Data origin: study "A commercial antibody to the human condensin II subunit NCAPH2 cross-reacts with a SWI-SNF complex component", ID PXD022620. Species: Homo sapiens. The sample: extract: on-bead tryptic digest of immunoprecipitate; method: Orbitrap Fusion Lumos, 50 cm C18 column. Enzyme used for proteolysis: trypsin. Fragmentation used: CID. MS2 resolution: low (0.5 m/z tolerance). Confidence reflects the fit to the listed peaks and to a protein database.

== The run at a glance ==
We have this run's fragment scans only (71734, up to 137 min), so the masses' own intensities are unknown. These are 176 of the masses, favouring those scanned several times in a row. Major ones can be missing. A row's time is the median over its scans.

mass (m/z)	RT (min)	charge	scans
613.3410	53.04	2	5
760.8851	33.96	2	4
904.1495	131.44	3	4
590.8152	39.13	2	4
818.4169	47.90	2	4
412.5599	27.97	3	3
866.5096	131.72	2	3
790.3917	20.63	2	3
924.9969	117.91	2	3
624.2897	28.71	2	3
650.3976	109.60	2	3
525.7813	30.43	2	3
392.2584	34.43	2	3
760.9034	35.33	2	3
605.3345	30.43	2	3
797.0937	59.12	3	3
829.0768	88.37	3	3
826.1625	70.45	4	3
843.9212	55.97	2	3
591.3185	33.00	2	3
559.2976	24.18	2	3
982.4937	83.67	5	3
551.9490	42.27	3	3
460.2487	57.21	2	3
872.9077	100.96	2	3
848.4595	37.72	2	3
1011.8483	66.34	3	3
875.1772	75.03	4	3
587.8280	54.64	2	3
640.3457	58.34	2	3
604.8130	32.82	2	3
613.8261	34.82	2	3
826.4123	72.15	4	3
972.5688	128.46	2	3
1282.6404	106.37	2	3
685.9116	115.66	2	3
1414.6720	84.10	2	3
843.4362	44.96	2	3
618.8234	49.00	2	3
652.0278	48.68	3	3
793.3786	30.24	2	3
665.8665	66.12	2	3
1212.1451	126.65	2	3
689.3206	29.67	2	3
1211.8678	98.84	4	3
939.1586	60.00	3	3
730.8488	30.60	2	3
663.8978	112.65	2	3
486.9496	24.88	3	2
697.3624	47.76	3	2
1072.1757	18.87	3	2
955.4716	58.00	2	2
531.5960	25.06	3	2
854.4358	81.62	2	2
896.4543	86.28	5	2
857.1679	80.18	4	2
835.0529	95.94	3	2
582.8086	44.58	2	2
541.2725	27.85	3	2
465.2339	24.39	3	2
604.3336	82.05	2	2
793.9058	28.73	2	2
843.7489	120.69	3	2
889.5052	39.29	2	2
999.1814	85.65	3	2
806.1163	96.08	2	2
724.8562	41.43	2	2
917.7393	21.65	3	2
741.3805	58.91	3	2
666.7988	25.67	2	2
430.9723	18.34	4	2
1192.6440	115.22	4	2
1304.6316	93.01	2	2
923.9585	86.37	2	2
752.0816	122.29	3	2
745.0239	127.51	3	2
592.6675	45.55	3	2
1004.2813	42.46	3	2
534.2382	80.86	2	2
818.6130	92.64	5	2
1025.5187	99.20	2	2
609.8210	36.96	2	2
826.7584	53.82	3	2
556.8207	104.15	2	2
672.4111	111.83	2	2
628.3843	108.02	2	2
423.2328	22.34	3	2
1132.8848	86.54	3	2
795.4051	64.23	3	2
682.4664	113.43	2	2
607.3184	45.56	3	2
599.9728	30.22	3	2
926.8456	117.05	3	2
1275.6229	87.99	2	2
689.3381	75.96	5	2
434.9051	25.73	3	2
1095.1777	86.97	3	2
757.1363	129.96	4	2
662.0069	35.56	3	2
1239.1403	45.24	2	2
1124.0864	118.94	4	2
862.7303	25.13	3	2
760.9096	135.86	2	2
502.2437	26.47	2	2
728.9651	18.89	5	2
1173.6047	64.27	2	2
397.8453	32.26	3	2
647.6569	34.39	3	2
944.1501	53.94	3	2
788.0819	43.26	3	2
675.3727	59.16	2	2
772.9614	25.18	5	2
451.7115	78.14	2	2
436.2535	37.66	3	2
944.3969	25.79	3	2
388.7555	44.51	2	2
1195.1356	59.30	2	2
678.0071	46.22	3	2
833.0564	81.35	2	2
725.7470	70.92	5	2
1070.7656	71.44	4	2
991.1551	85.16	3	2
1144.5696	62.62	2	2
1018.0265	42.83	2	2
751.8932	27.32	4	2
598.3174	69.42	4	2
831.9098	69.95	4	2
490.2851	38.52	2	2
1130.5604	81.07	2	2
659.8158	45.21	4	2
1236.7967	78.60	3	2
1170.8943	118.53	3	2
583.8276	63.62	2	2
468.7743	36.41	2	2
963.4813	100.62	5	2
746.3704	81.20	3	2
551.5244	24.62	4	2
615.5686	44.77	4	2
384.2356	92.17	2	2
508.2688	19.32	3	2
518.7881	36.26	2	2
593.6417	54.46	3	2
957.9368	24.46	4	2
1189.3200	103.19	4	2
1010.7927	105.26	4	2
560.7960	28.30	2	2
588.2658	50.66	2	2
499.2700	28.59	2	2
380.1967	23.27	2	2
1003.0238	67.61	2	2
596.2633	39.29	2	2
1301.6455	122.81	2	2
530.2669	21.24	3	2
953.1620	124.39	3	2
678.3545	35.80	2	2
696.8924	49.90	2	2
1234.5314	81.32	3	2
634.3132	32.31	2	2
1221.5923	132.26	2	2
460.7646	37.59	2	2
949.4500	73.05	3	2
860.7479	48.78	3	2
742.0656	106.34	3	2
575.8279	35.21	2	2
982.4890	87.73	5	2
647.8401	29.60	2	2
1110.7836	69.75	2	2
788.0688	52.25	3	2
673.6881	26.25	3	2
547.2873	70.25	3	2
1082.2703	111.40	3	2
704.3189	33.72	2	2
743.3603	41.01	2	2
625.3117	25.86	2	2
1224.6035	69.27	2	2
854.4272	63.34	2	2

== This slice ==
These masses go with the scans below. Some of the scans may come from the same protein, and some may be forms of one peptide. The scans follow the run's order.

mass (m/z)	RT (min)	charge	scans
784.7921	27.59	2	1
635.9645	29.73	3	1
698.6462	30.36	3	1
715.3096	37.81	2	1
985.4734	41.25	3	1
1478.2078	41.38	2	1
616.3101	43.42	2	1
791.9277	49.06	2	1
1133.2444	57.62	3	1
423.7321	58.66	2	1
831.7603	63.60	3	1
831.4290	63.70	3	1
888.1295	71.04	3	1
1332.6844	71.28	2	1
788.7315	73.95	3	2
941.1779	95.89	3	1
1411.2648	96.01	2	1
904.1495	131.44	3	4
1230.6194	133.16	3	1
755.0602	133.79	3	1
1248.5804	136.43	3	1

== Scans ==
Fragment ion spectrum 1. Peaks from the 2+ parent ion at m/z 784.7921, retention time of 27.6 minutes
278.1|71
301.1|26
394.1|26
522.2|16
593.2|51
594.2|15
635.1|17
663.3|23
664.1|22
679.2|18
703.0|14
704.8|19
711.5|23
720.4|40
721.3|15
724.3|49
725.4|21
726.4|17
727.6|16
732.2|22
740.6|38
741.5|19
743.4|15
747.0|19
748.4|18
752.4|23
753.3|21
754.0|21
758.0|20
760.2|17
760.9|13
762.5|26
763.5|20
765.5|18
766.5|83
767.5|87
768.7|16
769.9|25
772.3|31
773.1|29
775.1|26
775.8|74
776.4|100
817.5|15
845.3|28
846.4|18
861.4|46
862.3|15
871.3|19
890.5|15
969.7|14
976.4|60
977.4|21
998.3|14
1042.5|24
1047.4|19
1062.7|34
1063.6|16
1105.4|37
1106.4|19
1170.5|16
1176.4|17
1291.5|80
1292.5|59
Interpretation: [+42.0106]-SNGYEDHMAEDCR
Reliability: 90%
Alternatives: nothing close
From: ELAV-like protein 1 (ELAVL1, Q15717)
Fragment ions:
1291.5: b11
775.8: p-H2O++
278.1: y2
976.4: y8
1292.5: b11 M+1
593.2: y5 or b5
724.3: y6
861.4: y7
720.4: y12++
1105.4: y9
845.3: b7
301.1: b3
663.3: y11++
977.4: y8 M+1
725.4: y6 M+1
1106.4: y9 M+1
1047.4: b9
846.4: b7 M+1
1176.4: b10
522.2: y4
862.3: y7 M+1

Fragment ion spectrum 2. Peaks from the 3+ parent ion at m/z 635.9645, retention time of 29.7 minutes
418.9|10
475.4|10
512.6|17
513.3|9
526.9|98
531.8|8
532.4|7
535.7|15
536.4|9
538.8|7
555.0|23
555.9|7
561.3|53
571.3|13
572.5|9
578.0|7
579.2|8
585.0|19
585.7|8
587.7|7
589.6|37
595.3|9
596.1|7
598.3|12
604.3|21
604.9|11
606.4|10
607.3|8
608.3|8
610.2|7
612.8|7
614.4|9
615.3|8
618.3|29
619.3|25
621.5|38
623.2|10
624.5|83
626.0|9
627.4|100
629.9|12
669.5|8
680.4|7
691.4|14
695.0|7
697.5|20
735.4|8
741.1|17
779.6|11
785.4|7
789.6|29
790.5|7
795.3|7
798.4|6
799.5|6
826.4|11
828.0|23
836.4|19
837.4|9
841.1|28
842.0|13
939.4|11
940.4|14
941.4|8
Interpretation: QPCPSESDIITEEDKSK
Reliability: 90%
Alternatives: nothing close
From: PC4 and SFRS1-interacting protein (PSIP1, O75475)
Fragment ions:
526.9: b10-H2O++ or y14+++
561.3: y15+++
589.6: y10++
789.6: y14++
841.1: y15++
697.5: y12++
836.4: y7
741.1: y13++
535.7: b10++
418.9: y7++
606.4: y5
475.4: y8++
513.3: b5
837.4: y7 M+1
531.8: y9++
735.4: y6

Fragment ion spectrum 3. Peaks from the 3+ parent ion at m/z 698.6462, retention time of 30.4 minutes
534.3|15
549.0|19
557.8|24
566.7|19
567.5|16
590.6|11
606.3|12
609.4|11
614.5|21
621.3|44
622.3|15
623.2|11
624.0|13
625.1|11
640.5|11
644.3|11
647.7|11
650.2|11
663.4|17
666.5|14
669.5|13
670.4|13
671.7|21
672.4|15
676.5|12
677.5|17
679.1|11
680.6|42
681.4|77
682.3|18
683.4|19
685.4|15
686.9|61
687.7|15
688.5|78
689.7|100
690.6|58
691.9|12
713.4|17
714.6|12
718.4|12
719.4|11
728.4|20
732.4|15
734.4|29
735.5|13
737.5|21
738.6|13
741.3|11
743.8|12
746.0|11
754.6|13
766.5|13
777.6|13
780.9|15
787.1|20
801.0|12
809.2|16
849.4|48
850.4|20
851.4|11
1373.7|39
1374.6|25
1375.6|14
Interpretation: QFQGHTDGASCIDISNDGTK
Reliability: 90%
Alternatives: nothing close
From: Transducin-like enhancer protein 1 (TLE1, Q04724) (or a close relative)
Fragment ions:
849.4: y8
621.3: y6
680.6: b13++
734.4: y7
737.5: b14++
850.4: y8 M+1
566.7: b11++
534.3: y5
780.9: b15++
622.3: y6 M+1
735.5: y7 M+1

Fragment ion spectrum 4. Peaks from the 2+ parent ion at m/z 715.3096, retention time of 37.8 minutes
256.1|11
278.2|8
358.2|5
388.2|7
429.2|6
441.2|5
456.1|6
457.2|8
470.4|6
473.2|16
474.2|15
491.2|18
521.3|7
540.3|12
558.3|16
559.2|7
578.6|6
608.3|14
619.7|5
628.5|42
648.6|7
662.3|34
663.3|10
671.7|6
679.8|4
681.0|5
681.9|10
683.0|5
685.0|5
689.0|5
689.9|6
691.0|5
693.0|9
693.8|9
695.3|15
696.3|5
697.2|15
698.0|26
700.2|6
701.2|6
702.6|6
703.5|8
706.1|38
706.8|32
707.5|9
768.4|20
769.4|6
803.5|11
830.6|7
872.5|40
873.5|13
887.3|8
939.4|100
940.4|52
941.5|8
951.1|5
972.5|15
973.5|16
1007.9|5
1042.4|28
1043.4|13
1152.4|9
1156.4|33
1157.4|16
Interpretation: SSVNCPFSSQDMK
Reliability: 90%
Alternatives: nothing close
From: ATP-dependent RNA helicase A (DHX9, Q08211)
Fragment ions:
939.4: y8
940.4: y8 M+1
628.5: y11++
706.1: p-H2O++
1156.4: y10
1042.4: y9
491.2: b5
1157.4: y10 M+1
473.2: b5-H2O
695.3: y6
608.3: y5
1043.4: y9 M+1
256.1: b3-H2O
1152.4: b11
278.2: y2
388.2: b4
521.3: y4
470.4: y8++
696.3: y6 M+1

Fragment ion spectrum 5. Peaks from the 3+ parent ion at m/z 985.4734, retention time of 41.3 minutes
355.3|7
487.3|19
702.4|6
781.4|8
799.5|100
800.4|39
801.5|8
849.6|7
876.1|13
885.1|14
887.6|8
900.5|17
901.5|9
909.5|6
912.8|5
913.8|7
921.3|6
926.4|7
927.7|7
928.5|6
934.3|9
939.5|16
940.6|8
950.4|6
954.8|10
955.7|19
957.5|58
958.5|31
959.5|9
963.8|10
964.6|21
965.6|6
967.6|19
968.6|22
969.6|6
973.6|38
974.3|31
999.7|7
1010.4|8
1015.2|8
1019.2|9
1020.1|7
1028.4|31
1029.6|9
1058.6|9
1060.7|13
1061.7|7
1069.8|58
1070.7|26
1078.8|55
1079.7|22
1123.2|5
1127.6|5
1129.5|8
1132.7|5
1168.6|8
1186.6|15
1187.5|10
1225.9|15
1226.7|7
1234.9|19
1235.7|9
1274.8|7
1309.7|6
Interpretation: IYISNTFSPSKAEGDSAGTAGTPGGTPAGDK
Reliability: 90%
Alternatives: nothing close
From: SWI/SNF-related matrix-associated actin-dependent regulator of chromatin subfamily D member 2 (SMARCD2, Q92925)
Fragment ions:
799.5: y9
1069.8: b22-H2O++
957.5: y11
1078.8: b22++
800.4: y9 M+1
1028.4: y12
958.5: y11 M+1
1234.9: b26++
487.3: y5
900.5: y10
939.5: y11-H2O
1186.6: y14
885.1: b17++
876.1: b17-H2O++
1187.5: y14 M+1
1029.6: y12 M+1
901.5: y10 M+1
1019.2: b21-H2O++
1058.6: y24++
1015.2: y23++
1168.6: y14-H2O
781.4: y9-H2O
1129.5: y13
1010.4: y12-H2O
999.7: b20++
849.6: b16++
926.4: b8
702.4: y8
909.5: b8-NH3
1309.7: b12

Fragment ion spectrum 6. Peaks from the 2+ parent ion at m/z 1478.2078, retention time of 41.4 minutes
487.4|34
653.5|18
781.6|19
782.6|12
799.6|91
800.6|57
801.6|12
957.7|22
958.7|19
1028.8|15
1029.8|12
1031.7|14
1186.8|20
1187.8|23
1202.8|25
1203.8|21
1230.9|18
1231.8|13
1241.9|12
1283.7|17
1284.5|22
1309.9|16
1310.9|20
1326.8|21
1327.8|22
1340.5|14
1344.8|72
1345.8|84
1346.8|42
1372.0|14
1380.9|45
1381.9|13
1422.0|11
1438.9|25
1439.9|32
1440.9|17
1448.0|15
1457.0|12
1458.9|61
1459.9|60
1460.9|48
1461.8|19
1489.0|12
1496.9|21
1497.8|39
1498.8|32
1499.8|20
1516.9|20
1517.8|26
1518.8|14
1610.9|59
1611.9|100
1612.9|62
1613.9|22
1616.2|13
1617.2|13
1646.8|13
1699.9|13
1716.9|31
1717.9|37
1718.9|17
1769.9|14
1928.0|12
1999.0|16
Interpretation: IYISN[Deamidated]TFSPSKAEGDSAGTAGTPGGTPAGDK
Reliability: 45%
Alternatives: nothing close
From: SWI/SNF-related matrix-associated actin-dependent regulator of chromatin subfamily D member 2 (SMARCD2, Q92925), if the peptide is right
Fragment ions:
1611.9: b15
799.6: y9
1344.8: y16
1612.9: b15 M+1
800.6: y9 M+1
1717.9: y20 M+1
487.4: y5
1439.9: b13
1716.9: y20
957.7: y11
1327.8: y16-NH3
1326.8: y16-H2O
1496.9: b14
1516.9: y18
1310.9: b12
1186.8: y14
781.6: y9-H2O
1283.7: y28++ or b27++
1440.9: b13 M+1
1999.0: b20
1028.8: y12 or b21++
1340.5: y29++
1769.9: b17
1699.9: y20-NH3
1928.0: b19
1422.0: b13-H2O or y30++

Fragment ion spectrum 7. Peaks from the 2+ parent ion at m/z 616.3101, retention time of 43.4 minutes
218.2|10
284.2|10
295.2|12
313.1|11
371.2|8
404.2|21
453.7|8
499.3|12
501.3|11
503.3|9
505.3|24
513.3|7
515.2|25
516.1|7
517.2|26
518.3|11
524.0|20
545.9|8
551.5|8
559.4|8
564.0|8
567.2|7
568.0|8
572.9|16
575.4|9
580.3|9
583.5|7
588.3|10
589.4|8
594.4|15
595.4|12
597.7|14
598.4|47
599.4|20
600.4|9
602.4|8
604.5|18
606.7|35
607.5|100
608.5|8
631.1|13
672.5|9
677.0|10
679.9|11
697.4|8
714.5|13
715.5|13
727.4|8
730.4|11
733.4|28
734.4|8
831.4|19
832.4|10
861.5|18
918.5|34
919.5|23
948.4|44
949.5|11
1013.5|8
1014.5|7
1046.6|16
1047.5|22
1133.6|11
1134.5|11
Interpretation: SPVSQLDCLNR
Reliability: 90%
Alternatives: nothing close
From: Transducin-like enhancer protein 1 (TLE1, Q04724) (or a close relative)
Fragment ions:
607.5: p-H2O++
948.4: y8
733.4: y6
505.3: y4
1047.5: y9
861.5: y7
572.9: y10++
594.4: b6-H2O
499.3: b5
949.5: y8 M+1
284.2: b3
564.0: y10-H2O++
727.4: b7
734.4: y6 M+1
371.2: b4

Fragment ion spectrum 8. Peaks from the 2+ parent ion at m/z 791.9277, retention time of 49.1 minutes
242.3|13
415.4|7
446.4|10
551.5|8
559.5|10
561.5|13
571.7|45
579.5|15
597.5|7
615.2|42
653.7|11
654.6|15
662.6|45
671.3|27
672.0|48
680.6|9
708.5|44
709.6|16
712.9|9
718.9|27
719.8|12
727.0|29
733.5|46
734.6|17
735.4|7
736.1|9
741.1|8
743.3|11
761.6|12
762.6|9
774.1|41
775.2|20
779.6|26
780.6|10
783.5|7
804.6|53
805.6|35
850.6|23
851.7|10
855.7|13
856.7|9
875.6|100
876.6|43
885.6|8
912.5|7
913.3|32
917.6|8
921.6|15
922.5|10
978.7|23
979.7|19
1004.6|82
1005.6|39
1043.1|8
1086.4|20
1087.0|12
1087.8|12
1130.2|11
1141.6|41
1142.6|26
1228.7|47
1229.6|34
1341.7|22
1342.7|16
Interpretation: LQISHEAAACITGLR
Reliability: 90%
Alternatives: nothing close
From: ATP-dependent RNA helicase A (DHX9, Q08211)
Fragment ions:
875.6: y9
1004.6: y10
804.6: y8
1228.7: y12
733.5: y7
571.7: y11++
662.6: y6
708.5: b6
876.6: y9 M+1
615.2: y12++
1141.6: y11
1005.6: y10 M+1
805.6: y8 M+1
1229.6: y12 M+1
779.6: b7
1142.6: y11 M+1
850.6: b8
1341.7: y13
734.6: y7 M+1
1342.7: y13 M+1
709.6: b6 M+1
921.6: b9
579.5: b5
242.3: b2
561.5: b5-H2O
922.5: b9 M+1
851.7: b8 M+1
446.4: y4
780.6: b7 M+1
559.5: y5
680.6: a6
551.5: a5

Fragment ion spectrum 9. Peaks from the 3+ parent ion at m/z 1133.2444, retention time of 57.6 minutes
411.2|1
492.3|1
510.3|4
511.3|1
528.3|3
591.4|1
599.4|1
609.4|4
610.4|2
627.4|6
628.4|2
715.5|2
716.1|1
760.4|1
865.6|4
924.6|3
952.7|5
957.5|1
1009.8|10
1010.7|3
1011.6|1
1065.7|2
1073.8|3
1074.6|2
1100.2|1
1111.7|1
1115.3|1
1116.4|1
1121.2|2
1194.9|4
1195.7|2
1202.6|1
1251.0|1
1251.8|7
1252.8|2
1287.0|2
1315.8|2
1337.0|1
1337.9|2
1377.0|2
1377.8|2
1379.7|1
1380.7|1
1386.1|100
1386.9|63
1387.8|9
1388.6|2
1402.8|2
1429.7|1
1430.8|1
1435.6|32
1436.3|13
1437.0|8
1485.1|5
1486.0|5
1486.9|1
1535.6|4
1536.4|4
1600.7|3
Interpretation: TPETVVPTALELQPSTSTDRPVTSEPTSQATR picked at isotope +1
Reliability: 60%
Alternatives: TPETVVPTALELQ[Deamidated]PSTSTDRPVTSEPTSQATR [5%]
From: Mediator of DNA damage checkpoint protein 1 (MDC1, Q14676), if the peptide is right
Fragment ions (first sequence):
1386.1: y26++
1435.6: y27++
1009.8: y19++ or b10
1251.8: b12
627.4: b6
1485.1: y28++
609.4: b6-H2O
1194.9: y22++
510.3: b5-H2O
1535.6: y29++
528.3: b5
1073.8: y20++
628.4: b6 M+1
610.4: b6-H2O M+1
1252.8: b12 M+1
511.3: b5-H2O M+1

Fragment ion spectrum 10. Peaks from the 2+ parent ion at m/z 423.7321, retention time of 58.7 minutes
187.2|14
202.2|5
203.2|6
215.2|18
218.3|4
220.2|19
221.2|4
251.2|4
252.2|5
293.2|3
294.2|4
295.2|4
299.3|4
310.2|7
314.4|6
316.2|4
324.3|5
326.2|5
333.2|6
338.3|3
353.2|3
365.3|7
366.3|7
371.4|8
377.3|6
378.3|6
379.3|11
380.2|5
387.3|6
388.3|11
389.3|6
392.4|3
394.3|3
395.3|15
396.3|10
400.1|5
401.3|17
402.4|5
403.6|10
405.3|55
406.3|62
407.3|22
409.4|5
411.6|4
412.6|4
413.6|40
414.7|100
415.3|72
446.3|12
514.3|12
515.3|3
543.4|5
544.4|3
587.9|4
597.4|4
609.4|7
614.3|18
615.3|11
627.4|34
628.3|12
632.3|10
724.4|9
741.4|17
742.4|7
Interpretation: TLGELLNS
Reliability: 99%
Alternatives: nothing close
From: Condensin-2 complex subunit G2 (NCAPG2, Q86XI2)
Fragment ions:
414.7: p-H2O++
627.4: b6
220.2: y2
215.2: b2
614.3: y6-H2O
741.4: b7
401.3: b4
187.2: a2
628.3: b6 M+1
446.3: y4
514.3: b5
632.3: y6
724.4: b7-NH3
609.4: b6-H2O
742.4: b7 M+1
333.2: y3
402.4: b4 M+1
202.2: y2-H2O
515.3: b5 M+1

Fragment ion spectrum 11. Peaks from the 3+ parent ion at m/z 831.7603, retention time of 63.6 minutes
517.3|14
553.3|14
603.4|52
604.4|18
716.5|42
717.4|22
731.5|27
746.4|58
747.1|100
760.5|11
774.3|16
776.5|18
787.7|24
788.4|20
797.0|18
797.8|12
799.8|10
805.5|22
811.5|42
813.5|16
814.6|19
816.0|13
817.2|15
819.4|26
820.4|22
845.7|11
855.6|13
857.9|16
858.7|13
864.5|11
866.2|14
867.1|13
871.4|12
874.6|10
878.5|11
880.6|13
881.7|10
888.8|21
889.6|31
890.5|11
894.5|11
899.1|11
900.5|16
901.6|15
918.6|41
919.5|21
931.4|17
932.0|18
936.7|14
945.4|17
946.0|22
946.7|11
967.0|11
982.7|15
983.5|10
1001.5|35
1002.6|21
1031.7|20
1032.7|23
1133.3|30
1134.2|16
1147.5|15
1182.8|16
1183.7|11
Interpretation: KVSDVEELTPPEHLSDLPPFSR picked at isotope +1
Reliability: 90%
Alternatives: nothing close
From: Condensin-2 complex subunit G2 (NCAPG2, Q86XI2)
Fragment ions:
746.4: y13++
603.4: y5
716.5: y6
918.6: y8
1001.5: b9
1133.3: y20++
731.5: b13++
717.4: y6 M+1
1002.6: b9 M+1
919.5: y8 M+1
1031.7: y9
604.4: y5 M+1
797.0: y14++
900.5: b8
1182.8: y21++
813.5: y7-H2O
982.7: y17++

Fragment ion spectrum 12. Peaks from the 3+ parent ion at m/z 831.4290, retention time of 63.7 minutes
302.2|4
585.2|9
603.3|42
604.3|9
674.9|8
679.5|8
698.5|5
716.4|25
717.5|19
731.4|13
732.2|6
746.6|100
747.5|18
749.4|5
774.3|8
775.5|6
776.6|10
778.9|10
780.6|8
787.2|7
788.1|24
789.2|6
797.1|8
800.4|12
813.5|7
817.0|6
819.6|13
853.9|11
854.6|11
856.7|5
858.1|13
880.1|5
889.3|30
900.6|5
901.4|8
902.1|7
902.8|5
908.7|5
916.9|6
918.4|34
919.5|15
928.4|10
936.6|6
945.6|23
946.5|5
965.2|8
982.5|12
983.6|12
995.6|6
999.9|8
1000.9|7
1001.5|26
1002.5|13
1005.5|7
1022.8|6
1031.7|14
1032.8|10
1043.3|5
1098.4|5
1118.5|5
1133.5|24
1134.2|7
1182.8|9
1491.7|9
Interpretation: KVSDVEELTPPEHLSDLPPFSR
Reliability: 99%
Alternatives: nothing close
From: Condensin-2 complex subunit G2 (NCAPG2, Q86XI2)
Fragment ions:
746.6: y13++
603.3: y5
918.4: y8
889.3: b16++
1001.5: b9
716.4: y6
788.1: b14++ or y14-H2O++
1133.5: y20++
945.6: b17++
919.5: y8 M+1
731.4: b13++
1002.5: b9 M+1
982.5: y17++
853.9: y15++
778.9: b14-H2O++
1182.8: y21++
604.3: y5 M+1
585.2: y5-H2O or y10++
1491.7: y13
797.1: y14++
901.4: y8-NH3
813.5: y7-H2O
936.6: b17-H2O++
880.1: b16-H2O++
302.2: y5++

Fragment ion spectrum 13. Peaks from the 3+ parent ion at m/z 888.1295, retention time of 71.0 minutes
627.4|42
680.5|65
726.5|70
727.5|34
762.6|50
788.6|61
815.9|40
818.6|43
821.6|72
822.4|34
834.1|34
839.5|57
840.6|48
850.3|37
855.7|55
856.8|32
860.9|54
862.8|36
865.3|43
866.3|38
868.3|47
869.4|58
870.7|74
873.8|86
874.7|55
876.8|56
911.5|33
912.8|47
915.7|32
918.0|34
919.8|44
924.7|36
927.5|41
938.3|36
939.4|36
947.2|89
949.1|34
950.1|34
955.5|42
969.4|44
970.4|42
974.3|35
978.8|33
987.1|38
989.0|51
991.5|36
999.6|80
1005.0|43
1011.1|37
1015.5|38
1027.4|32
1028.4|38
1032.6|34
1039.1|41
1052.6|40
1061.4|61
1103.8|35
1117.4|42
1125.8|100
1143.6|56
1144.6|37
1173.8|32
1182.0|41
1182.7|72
Interpretation: SLVIELDKELYGPDNHLVEWHR
Reliability: 90%
Alternatives: nothing close
From: SWI/SNF-related matrix-associated actin-dependent regulator of chromatin subfamily D member 2 (SMARCD2, Q92925)
Fragment ions:
1125.8: y18++
947.2: y15++
726.5: y5
680.5: y11++
1061.4: y17++
839.5: y6
818.6: y13++
627.4: y4
727.5: y5 M+1

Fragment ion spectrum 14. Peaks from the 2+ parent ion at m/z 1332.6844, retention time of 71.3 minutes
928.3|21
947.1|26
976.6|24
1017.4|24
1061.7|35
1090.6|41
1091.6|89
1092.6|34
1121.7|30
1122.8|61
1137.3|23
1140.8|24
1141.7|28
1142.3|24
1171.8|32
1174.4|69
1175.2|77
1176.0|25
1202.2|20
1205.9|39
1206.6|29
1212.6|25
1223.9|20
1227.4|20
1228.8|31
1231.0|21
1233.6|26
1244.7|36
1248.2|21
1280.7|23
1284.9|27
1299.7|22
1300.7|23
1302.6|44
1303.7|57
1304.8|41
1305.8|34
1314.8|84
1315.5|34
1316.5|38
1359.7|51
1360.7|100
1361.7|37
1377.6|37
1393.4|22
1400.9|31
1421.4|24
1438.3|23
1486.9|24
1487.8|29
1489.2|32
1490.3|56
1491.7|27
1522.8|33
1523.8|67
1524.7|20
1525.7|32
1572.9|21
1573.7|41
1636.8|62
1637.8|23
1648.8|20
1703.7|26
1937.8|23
Interpretation: SLVIELDKELYGPDNHLVEWHR picked at isotope +2
Reliability: 65%
Alternatives: SLVIELDKELYGPDN[Deamidated]HLVEWHR picked at isotope +1 [25%]
A deamidated peptide is hard to tell from a heavier isotope of the unmodified one.
From: SWI/SNF-related matrix-associated actin-dependent regulator of chromatin subfamily D member 2 (SMARCD2, Q92925)
Fragment ions (first sequence):
1360.7: b12
1303.7: b11
1359.7: y11
1302.6: y10
1304.8: b11 M+1
1090.6: y8
1361.7: b12 M+1
1522.8: y12
947.1: y15++
976.6: y7
1140.8: b10
1572.9: b14

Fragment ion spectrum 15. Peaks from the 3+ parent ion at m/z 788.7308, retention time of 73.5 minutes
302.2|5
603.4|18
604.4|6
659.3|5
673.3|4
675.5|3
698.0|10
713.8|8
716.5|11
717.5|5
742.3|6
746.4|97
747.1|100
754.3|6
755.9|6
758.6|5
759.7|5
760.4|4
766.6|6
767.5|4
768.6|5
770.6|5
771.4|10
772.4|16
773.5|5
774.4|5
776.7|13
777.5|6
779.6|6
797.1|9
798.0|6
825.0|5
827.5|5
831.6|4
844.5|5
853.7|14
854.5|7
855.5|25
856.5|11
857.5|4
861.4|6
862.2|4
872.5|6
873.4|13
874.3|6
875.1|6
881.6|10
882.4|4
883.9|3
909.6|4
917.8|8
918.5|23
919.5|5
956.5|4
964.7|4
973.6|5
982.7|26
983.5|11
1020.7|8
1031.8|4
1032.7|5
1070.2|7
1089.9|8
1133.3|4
Relative to scan 12, the neutral mass is about 128.09 Da lighter. Shared peaks include scan 12's y5, y6, y8, y13++, y14++, y15++ and y17++. Shifted by that mass, divided by the ion's charge: scan 12's b9 to 873.4 (b8 here), b16++ to 825.0 (b15++ here), b17++ to 881.6 (b16++ here).
Interpretation: VSDVEELTPPEHLSDLPPFSR
Reliability: 99%
Alternatives: nothing close
From: Condensin-2 complex subunit G2 (NCAPG2, Q86XI2)
Fragment ions:
746.4: y13++
982.7: y17++
855.5: b8-H2O
918.5: y8
603.4: y5
772.4: b7
853.7: y15++
873.4: b8
856.5: b8-H2O M+1
716.5: y6
698.0: y12++
881.6: b16++
797.1: y14++
917.8: y16++
874.3: b8 M+1
604.4: y5 M+1
919.5: y8 M+1
773.5: b7 M+1
659.3: b6
825.0: b15++
717.5: y6 M+1
831.6: y7

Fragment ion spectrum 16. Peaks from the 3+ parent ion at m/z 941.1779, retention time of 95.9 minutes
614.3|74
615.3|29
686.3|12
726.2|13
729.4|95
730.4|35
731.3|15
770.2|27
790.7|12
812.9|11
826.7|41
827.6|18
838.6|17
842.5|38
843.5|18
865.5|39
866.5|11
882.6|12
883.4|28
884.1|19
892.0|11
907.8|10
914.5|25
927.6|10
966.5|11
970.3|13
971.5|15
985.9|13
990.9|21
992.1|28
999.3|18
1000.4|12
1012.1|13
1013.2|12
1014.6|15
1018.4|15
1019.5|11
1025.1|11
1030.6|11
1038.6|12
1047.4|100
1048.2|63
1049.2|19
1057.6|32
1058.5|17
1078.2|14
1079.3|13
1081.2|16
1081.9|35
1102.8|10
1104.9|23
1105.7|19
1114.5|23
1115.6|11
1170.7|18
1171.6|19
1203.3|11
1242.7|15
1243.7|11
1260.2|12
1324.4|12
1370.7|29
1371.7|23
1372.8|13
Interpretation: AAMEALVVEVTKQPAIISQLDPVNER
Reliability: 99%
Alternatives: nothing close
From: ATP-dependent RNA helicase A (DHX9, Q08211)
Fragment ions:
1047.4: b20++
729.4: y6
614.3: y5
826.7: b16++
842.5: y7
730.4: y6 M+1
1057.6: y9
1370.7: b13
615.3: y5 M+1
770.2: b15++
914.5: b9
1114.5: b11
1104.9: b21++
1371.7: b13 M+1
990.9: b19++
1170.7: y10
843.5: y7 M+1
1058.5: y9 M+1
1242.7: b12
686.3: b7 or b13++
1324.4: b25++
790.7: y14++
1243.7: b12 M+1
1115.6: b11 M+1

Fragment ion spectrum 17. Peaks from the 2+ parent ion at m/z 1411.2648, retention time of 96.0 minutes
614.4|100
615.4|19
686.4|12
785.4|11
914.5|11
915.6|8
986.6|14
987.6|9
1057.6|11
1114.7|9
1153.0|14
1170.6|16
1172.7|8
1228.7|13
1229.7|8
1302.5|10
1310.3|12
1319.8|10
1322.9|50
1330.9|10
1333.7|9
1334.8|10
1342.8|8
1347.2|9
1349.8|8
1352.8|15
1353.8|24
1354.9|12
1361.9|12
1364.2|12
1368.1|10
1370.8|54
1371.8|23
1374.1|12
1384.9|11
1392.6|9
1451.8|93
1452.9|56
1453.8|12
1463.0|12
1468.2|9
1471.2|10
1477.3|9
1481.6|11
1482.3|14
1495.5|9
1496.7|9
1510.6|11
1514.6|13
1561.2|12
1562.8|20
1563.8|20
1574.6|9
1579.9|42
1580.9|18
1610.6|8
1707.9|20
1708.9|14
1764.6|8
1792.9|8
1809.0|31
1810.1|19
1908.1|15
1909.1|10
Same neutral mass as scan 16, at another charge and at about the same time. Shared peaks include that scan's b9, b11, b13, y5, y9 and y10.
Interpretation: AAMEALVVEVTKQPAIISQLDPVNER
Reliability: 90%
Alternatives: nothing close
From: ATP-dependent RNA helicase A (DHX9, Q08211)
Fragment ions:
614.4: y5
1451.8: y13
1452.9: y13 M+1
1370.8: b13
1579.9: y14
1809.0: y16
1353.8: b13-NH3
1371.8: b13 M+1
1707.9: y15
1562.8: y14-NH3
1563.8: y14-NH3 M+1
1810.1: y16 M+1
615.4: y5 M+1
1580.9: y14 M+1
1170.6: y10
1352.8: b13-H2O
1908.1: y17
1708.9: y15 M+1
686.4: b7
1057.6: y9
914.5: b9
785.4: b8
1909.1: y17 M+1
1114.7: b11
915.6: b9 M+1

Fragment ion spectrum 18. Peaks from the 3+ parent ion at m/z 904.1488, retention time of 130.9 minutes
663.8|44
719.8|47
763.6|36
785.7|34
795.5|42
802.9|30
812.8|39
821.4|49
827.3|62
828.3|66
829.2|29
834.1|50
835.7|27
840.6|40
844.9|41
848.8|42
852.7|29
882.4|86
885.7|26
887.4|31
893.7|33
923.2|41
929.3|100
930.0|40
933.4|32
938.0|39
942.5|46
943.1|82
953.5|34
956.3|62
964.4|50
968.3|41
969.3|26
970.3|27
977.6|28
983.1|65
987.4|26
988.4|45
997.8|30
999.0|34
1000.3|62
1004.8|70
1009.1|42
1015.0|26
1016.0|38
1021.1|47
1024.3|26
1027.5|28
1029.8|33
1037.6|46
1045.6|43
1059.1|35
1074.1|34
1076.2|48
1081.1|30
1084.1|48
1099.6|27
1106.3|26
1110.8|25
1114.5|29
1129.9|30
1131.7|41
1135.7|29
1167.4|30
Interpretation: VILSTNIAETSITINDVVYVIDSCK
Reliability: 60%
Alternatives: nothing close
From: ATP-dependent RNA helicase A (DHX9, Q08211), if the peptide is right
Fragment ions:
827.3: y7
942.5: b18++
885.7: y16++
1024.3: b19++

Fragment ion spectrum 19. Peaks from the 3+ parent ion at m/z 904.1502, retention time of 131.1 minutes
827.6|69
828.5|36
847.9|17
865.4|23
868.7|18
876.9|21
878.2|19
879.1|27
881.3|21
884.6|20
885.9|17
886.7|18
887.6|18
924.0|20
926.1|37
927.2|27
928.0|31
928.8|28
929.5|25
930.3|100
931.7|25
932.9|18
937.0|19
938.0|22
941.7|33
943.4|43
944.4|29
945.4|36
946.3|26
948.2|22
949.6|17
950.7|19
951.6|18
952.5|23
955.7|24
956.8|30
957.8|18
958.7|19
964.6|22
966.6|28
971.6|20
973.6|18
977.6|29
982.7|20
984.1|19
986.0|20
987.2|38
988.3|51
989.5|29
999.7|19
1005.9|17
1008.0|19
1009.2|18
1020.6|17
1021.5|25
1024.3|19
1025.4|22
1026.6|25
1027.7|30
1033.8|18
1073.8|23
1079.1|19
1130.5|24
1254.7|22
Interpretation: VILSTNIAETSITINDVVYVIDSCK
Reliability: 90%
Alternatives: nothing close
From: ATP-dependent RNA helicase A (DHX9, Q08211)
Fragment ions:
827.6: y7
828.5: y7 M+1
941.7: b9
1130.5: b21++
1073.8: b20++
1254.7: y11
1024.3: b19++

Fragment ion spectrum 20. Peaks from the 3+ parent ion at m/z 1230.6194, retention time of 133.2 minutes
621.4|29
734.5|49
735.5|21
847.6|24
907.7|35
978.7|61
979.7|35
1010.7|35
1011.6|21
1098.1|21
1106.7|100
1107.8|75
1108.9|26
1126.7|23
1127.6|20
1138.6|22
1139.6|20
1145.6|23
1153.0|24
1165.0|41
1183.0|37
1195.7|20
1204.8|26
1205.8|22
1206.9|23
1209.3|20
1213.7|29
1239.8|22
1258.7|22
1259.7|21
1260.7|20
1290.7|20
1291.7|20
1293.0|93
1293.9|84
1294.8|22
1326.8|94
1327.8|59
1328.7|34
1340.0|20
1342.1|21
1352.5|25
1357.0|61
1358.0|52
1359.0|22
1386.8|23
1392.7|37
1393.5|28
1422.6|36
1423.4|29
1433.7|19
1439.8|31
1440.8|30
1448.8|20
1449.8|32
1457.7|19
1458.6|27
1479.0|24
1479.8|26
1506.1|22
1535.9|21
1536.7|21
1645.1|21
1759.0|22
Interpretation: VQEPGAVLLAQPGEALAEASGDFISTQYILDCVER
Reliability: 90%
Alternatives: nothing close
From: Telomeric repeat-binding factor 2-interacting protein 1 (TERF2IP, Q9NYB0)
Fragment ions:
1106.7: b11
1326.8: y11
1293.0: y24++
1107.8: b11 M+1
1357.0: y25++
978.7: b10
1327.8: y11 M+1
734.5: y6
1183.0: b24++
1422.6: b28++
979.7: b10 M+1
1010.7: y8
907.7: b9
1439.8: y12
1440.8: y12 M+1
621.4: y5
1479.0: b29++
847.6: y7
1138.6: y9
1759.0: y15
1239.8: y10
1645.1: b17
735.5: y6 M+1
1011.6: y8 M+1
1139.6: y9 M+1
1448.8: y27++

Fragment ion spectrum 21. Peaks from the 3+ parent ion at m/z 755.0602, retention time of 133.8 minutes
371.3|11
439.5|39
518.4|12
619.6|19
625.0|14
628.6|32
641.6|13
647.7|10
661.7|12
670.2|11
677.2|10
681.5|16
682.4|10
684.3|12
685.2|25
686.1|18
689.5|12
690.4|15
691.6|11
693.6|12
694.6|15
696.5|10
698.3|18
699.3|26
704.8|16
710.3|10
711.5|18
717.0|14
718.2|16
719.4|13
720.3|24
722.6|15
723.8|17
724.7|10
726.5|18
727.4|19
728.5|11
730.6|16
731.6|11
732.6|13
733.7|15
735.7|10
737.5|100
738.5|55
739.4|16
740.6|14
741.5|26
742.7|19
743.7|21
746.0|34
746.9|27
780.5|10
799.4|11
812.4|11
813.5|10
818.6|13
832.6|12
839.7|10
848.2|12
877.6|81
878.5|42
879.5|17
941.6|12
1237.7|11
Interpretation: AMLAQLLAELNSMPDFFPVR
Reliability: 90%
Alternatives: nothing close
From: Cell division cycle-associated 7-like protein (CDCA7L, Q96GN5)
Fragment ions:
877.6: y7
878.5: y7 M+1
439.5: y7++
628.6: b12++ or b6
741.5: b7
619.6: b12-H2O++
726.5: y12++
818.6: y14++
941.6: b9
518.4: y4
371.3: y3
812.4: b8
780.5: y6

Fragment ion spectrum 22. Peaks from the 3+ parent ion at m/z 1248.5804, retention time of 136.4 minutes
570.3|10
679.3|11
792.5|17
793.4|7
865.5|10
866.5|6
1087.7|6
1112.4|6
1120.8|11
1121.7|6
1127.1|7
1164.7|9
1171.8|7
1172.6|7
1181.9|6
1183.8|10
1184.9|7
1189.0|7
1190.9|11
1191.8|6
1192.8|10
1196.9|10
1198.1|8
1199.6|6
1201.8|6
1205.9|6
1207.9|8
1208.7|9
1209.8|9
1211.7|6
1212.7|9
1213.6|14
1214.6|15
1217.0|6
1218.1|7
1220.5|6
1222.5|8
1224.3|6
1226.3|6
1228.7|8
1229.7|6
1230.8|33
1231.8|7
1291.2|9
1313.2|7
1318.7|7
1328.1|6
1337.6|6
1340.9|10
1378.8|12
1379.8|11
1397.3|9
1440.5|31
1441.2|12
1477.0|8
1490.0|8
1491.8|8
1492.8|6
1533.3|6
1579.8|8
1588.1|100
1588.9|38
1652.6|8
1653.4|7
Interpretation: [-17.0265]-QSELEPVVSLVDVLEEDEELENEACAVLGGSDSEK
Reliability: 90%
Alternatives: nothing close
From: Putative E3 ubiquitin-protein ligase UBR7 (UBR7, Q8N806)
Fragment ions:
1588.1: y30++
1440.5: y27++
792.5: y8
1378.8: b13
679.3: y7
865.5: b8
1183.8: y22++
570.3: b5
1164.7: b11
1477.0: b27++
1491.8: b14
1490.0: y28++
1652.6: y31++
1127.1: y21++
793.4: y8 M+1
1224.3: y23-H2O++
1492.8: b14 M+1
1533.3: b28++
866.5: b8 M+1

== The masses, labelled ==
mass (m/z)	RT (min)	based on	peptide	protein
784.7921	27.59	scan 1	[+42.0106]-SNGYEDHMAEDCR	ELAVL1
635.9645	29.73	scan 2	QPCPSESDIITEEDKSK	PSIP1
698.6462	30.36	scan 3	QFQGHTDGASCIDISNDGTK	TLE1 (or a close relative)
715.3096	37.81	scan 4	SSVNCPFSSQDMK	DHX9
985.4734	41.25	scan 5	IYISNTFSPSKAEGDSAGTAGTPGGTPAGDK	SMARCD2
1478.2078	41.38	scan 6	IYISN[Deamidated]TFSPSKAEGDSAGTAGTPGGTPAGDK (only a guess)	SMARCD2, if the peptide is right
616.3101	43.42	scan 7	SPVSQLDCLNR	TLE1 (or a close relative)
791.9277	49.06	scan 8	LQISHEAAACITGLR	DHX9
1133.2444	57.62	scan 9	TPETVVPTALELQPSTSTDRPVTSEPTSQATR picked at isotope +1 (uncertain)	MDC1, if the peptide is right
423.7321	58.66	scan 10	TLGELLNS	NCAPG2
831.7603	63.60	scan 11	KVSDVEELTPPEHLSDLPPFSR picked at isotope +1	NCAPG2
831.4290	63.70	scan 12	KVSDVEELTPPEHLSDLPPFSR	NCAPG2
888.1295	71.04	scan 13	SLVIELDKELYGPDNHLVEWHR	SMARCD2
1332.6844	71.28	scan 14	SLVIELDKELYGPDNHLVEWHR picked at isotope +2 (uncertain)	SMARCD2
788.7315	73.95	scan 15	VSDVEELTPPEHLSDLPPFSR	NCAPG2
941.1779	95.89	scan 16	AAMEALVVEVTKQPAIISQLDPVNER	DHX9
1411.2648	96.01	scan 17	AAMEALVVEVTKQPAIISQLDPVNER	DHX9
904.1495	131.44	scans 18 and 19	VILSTNIAETSITINDVVYVIDSCK	DHX9
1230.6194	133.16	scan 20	VQEPGAVLLAQPGEALAEASGDFISTQYILDCVER	TERF2IP
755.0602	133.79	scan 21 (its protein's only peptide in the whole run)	AMLAQLLAELNSMPDFFPVR	CDCA7L (rests on one peptide)
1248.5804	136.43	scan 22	[-17.0265]-QSELEPVVSLVDVLEEDEELENEACAVLGGSDSEK	UBR7

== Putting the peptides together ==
- Scans 3 and 7: 2 peptides of Transducin-like enhancer protein 1 (TLE1, Q04724). These scans cover residues 519-529 and 611-630 of its 770 residues. Each could also come from a close relative.
- Scans 4, 8, 16, 17 and 19: 4 peptides of ATP-dependent RNA helicase A (DHX9, Q08211). These scans cover residues 709-733, 1025-1037 and 1090-1130 of its 1270 residues. Scan 18 may belong here too.
- Scans 5, 13 and 14: 2 peptides of SWI/SNF-related matrix-associated actin-dependent regulator of chromatin subfamily D member 2 (SMARCD2, Q92925). These scans cover residues 196-226 and 255-276 of its 531 residues. Scan 6 may belong here too.
- Scans 10, 11, 12 and 15: 3 peptides of Condensin-2 complex subunit G2 (NCAPG2, Q86XI2). These scans cover residues 1025-1046 and 1136-1143 of its 1143 residues.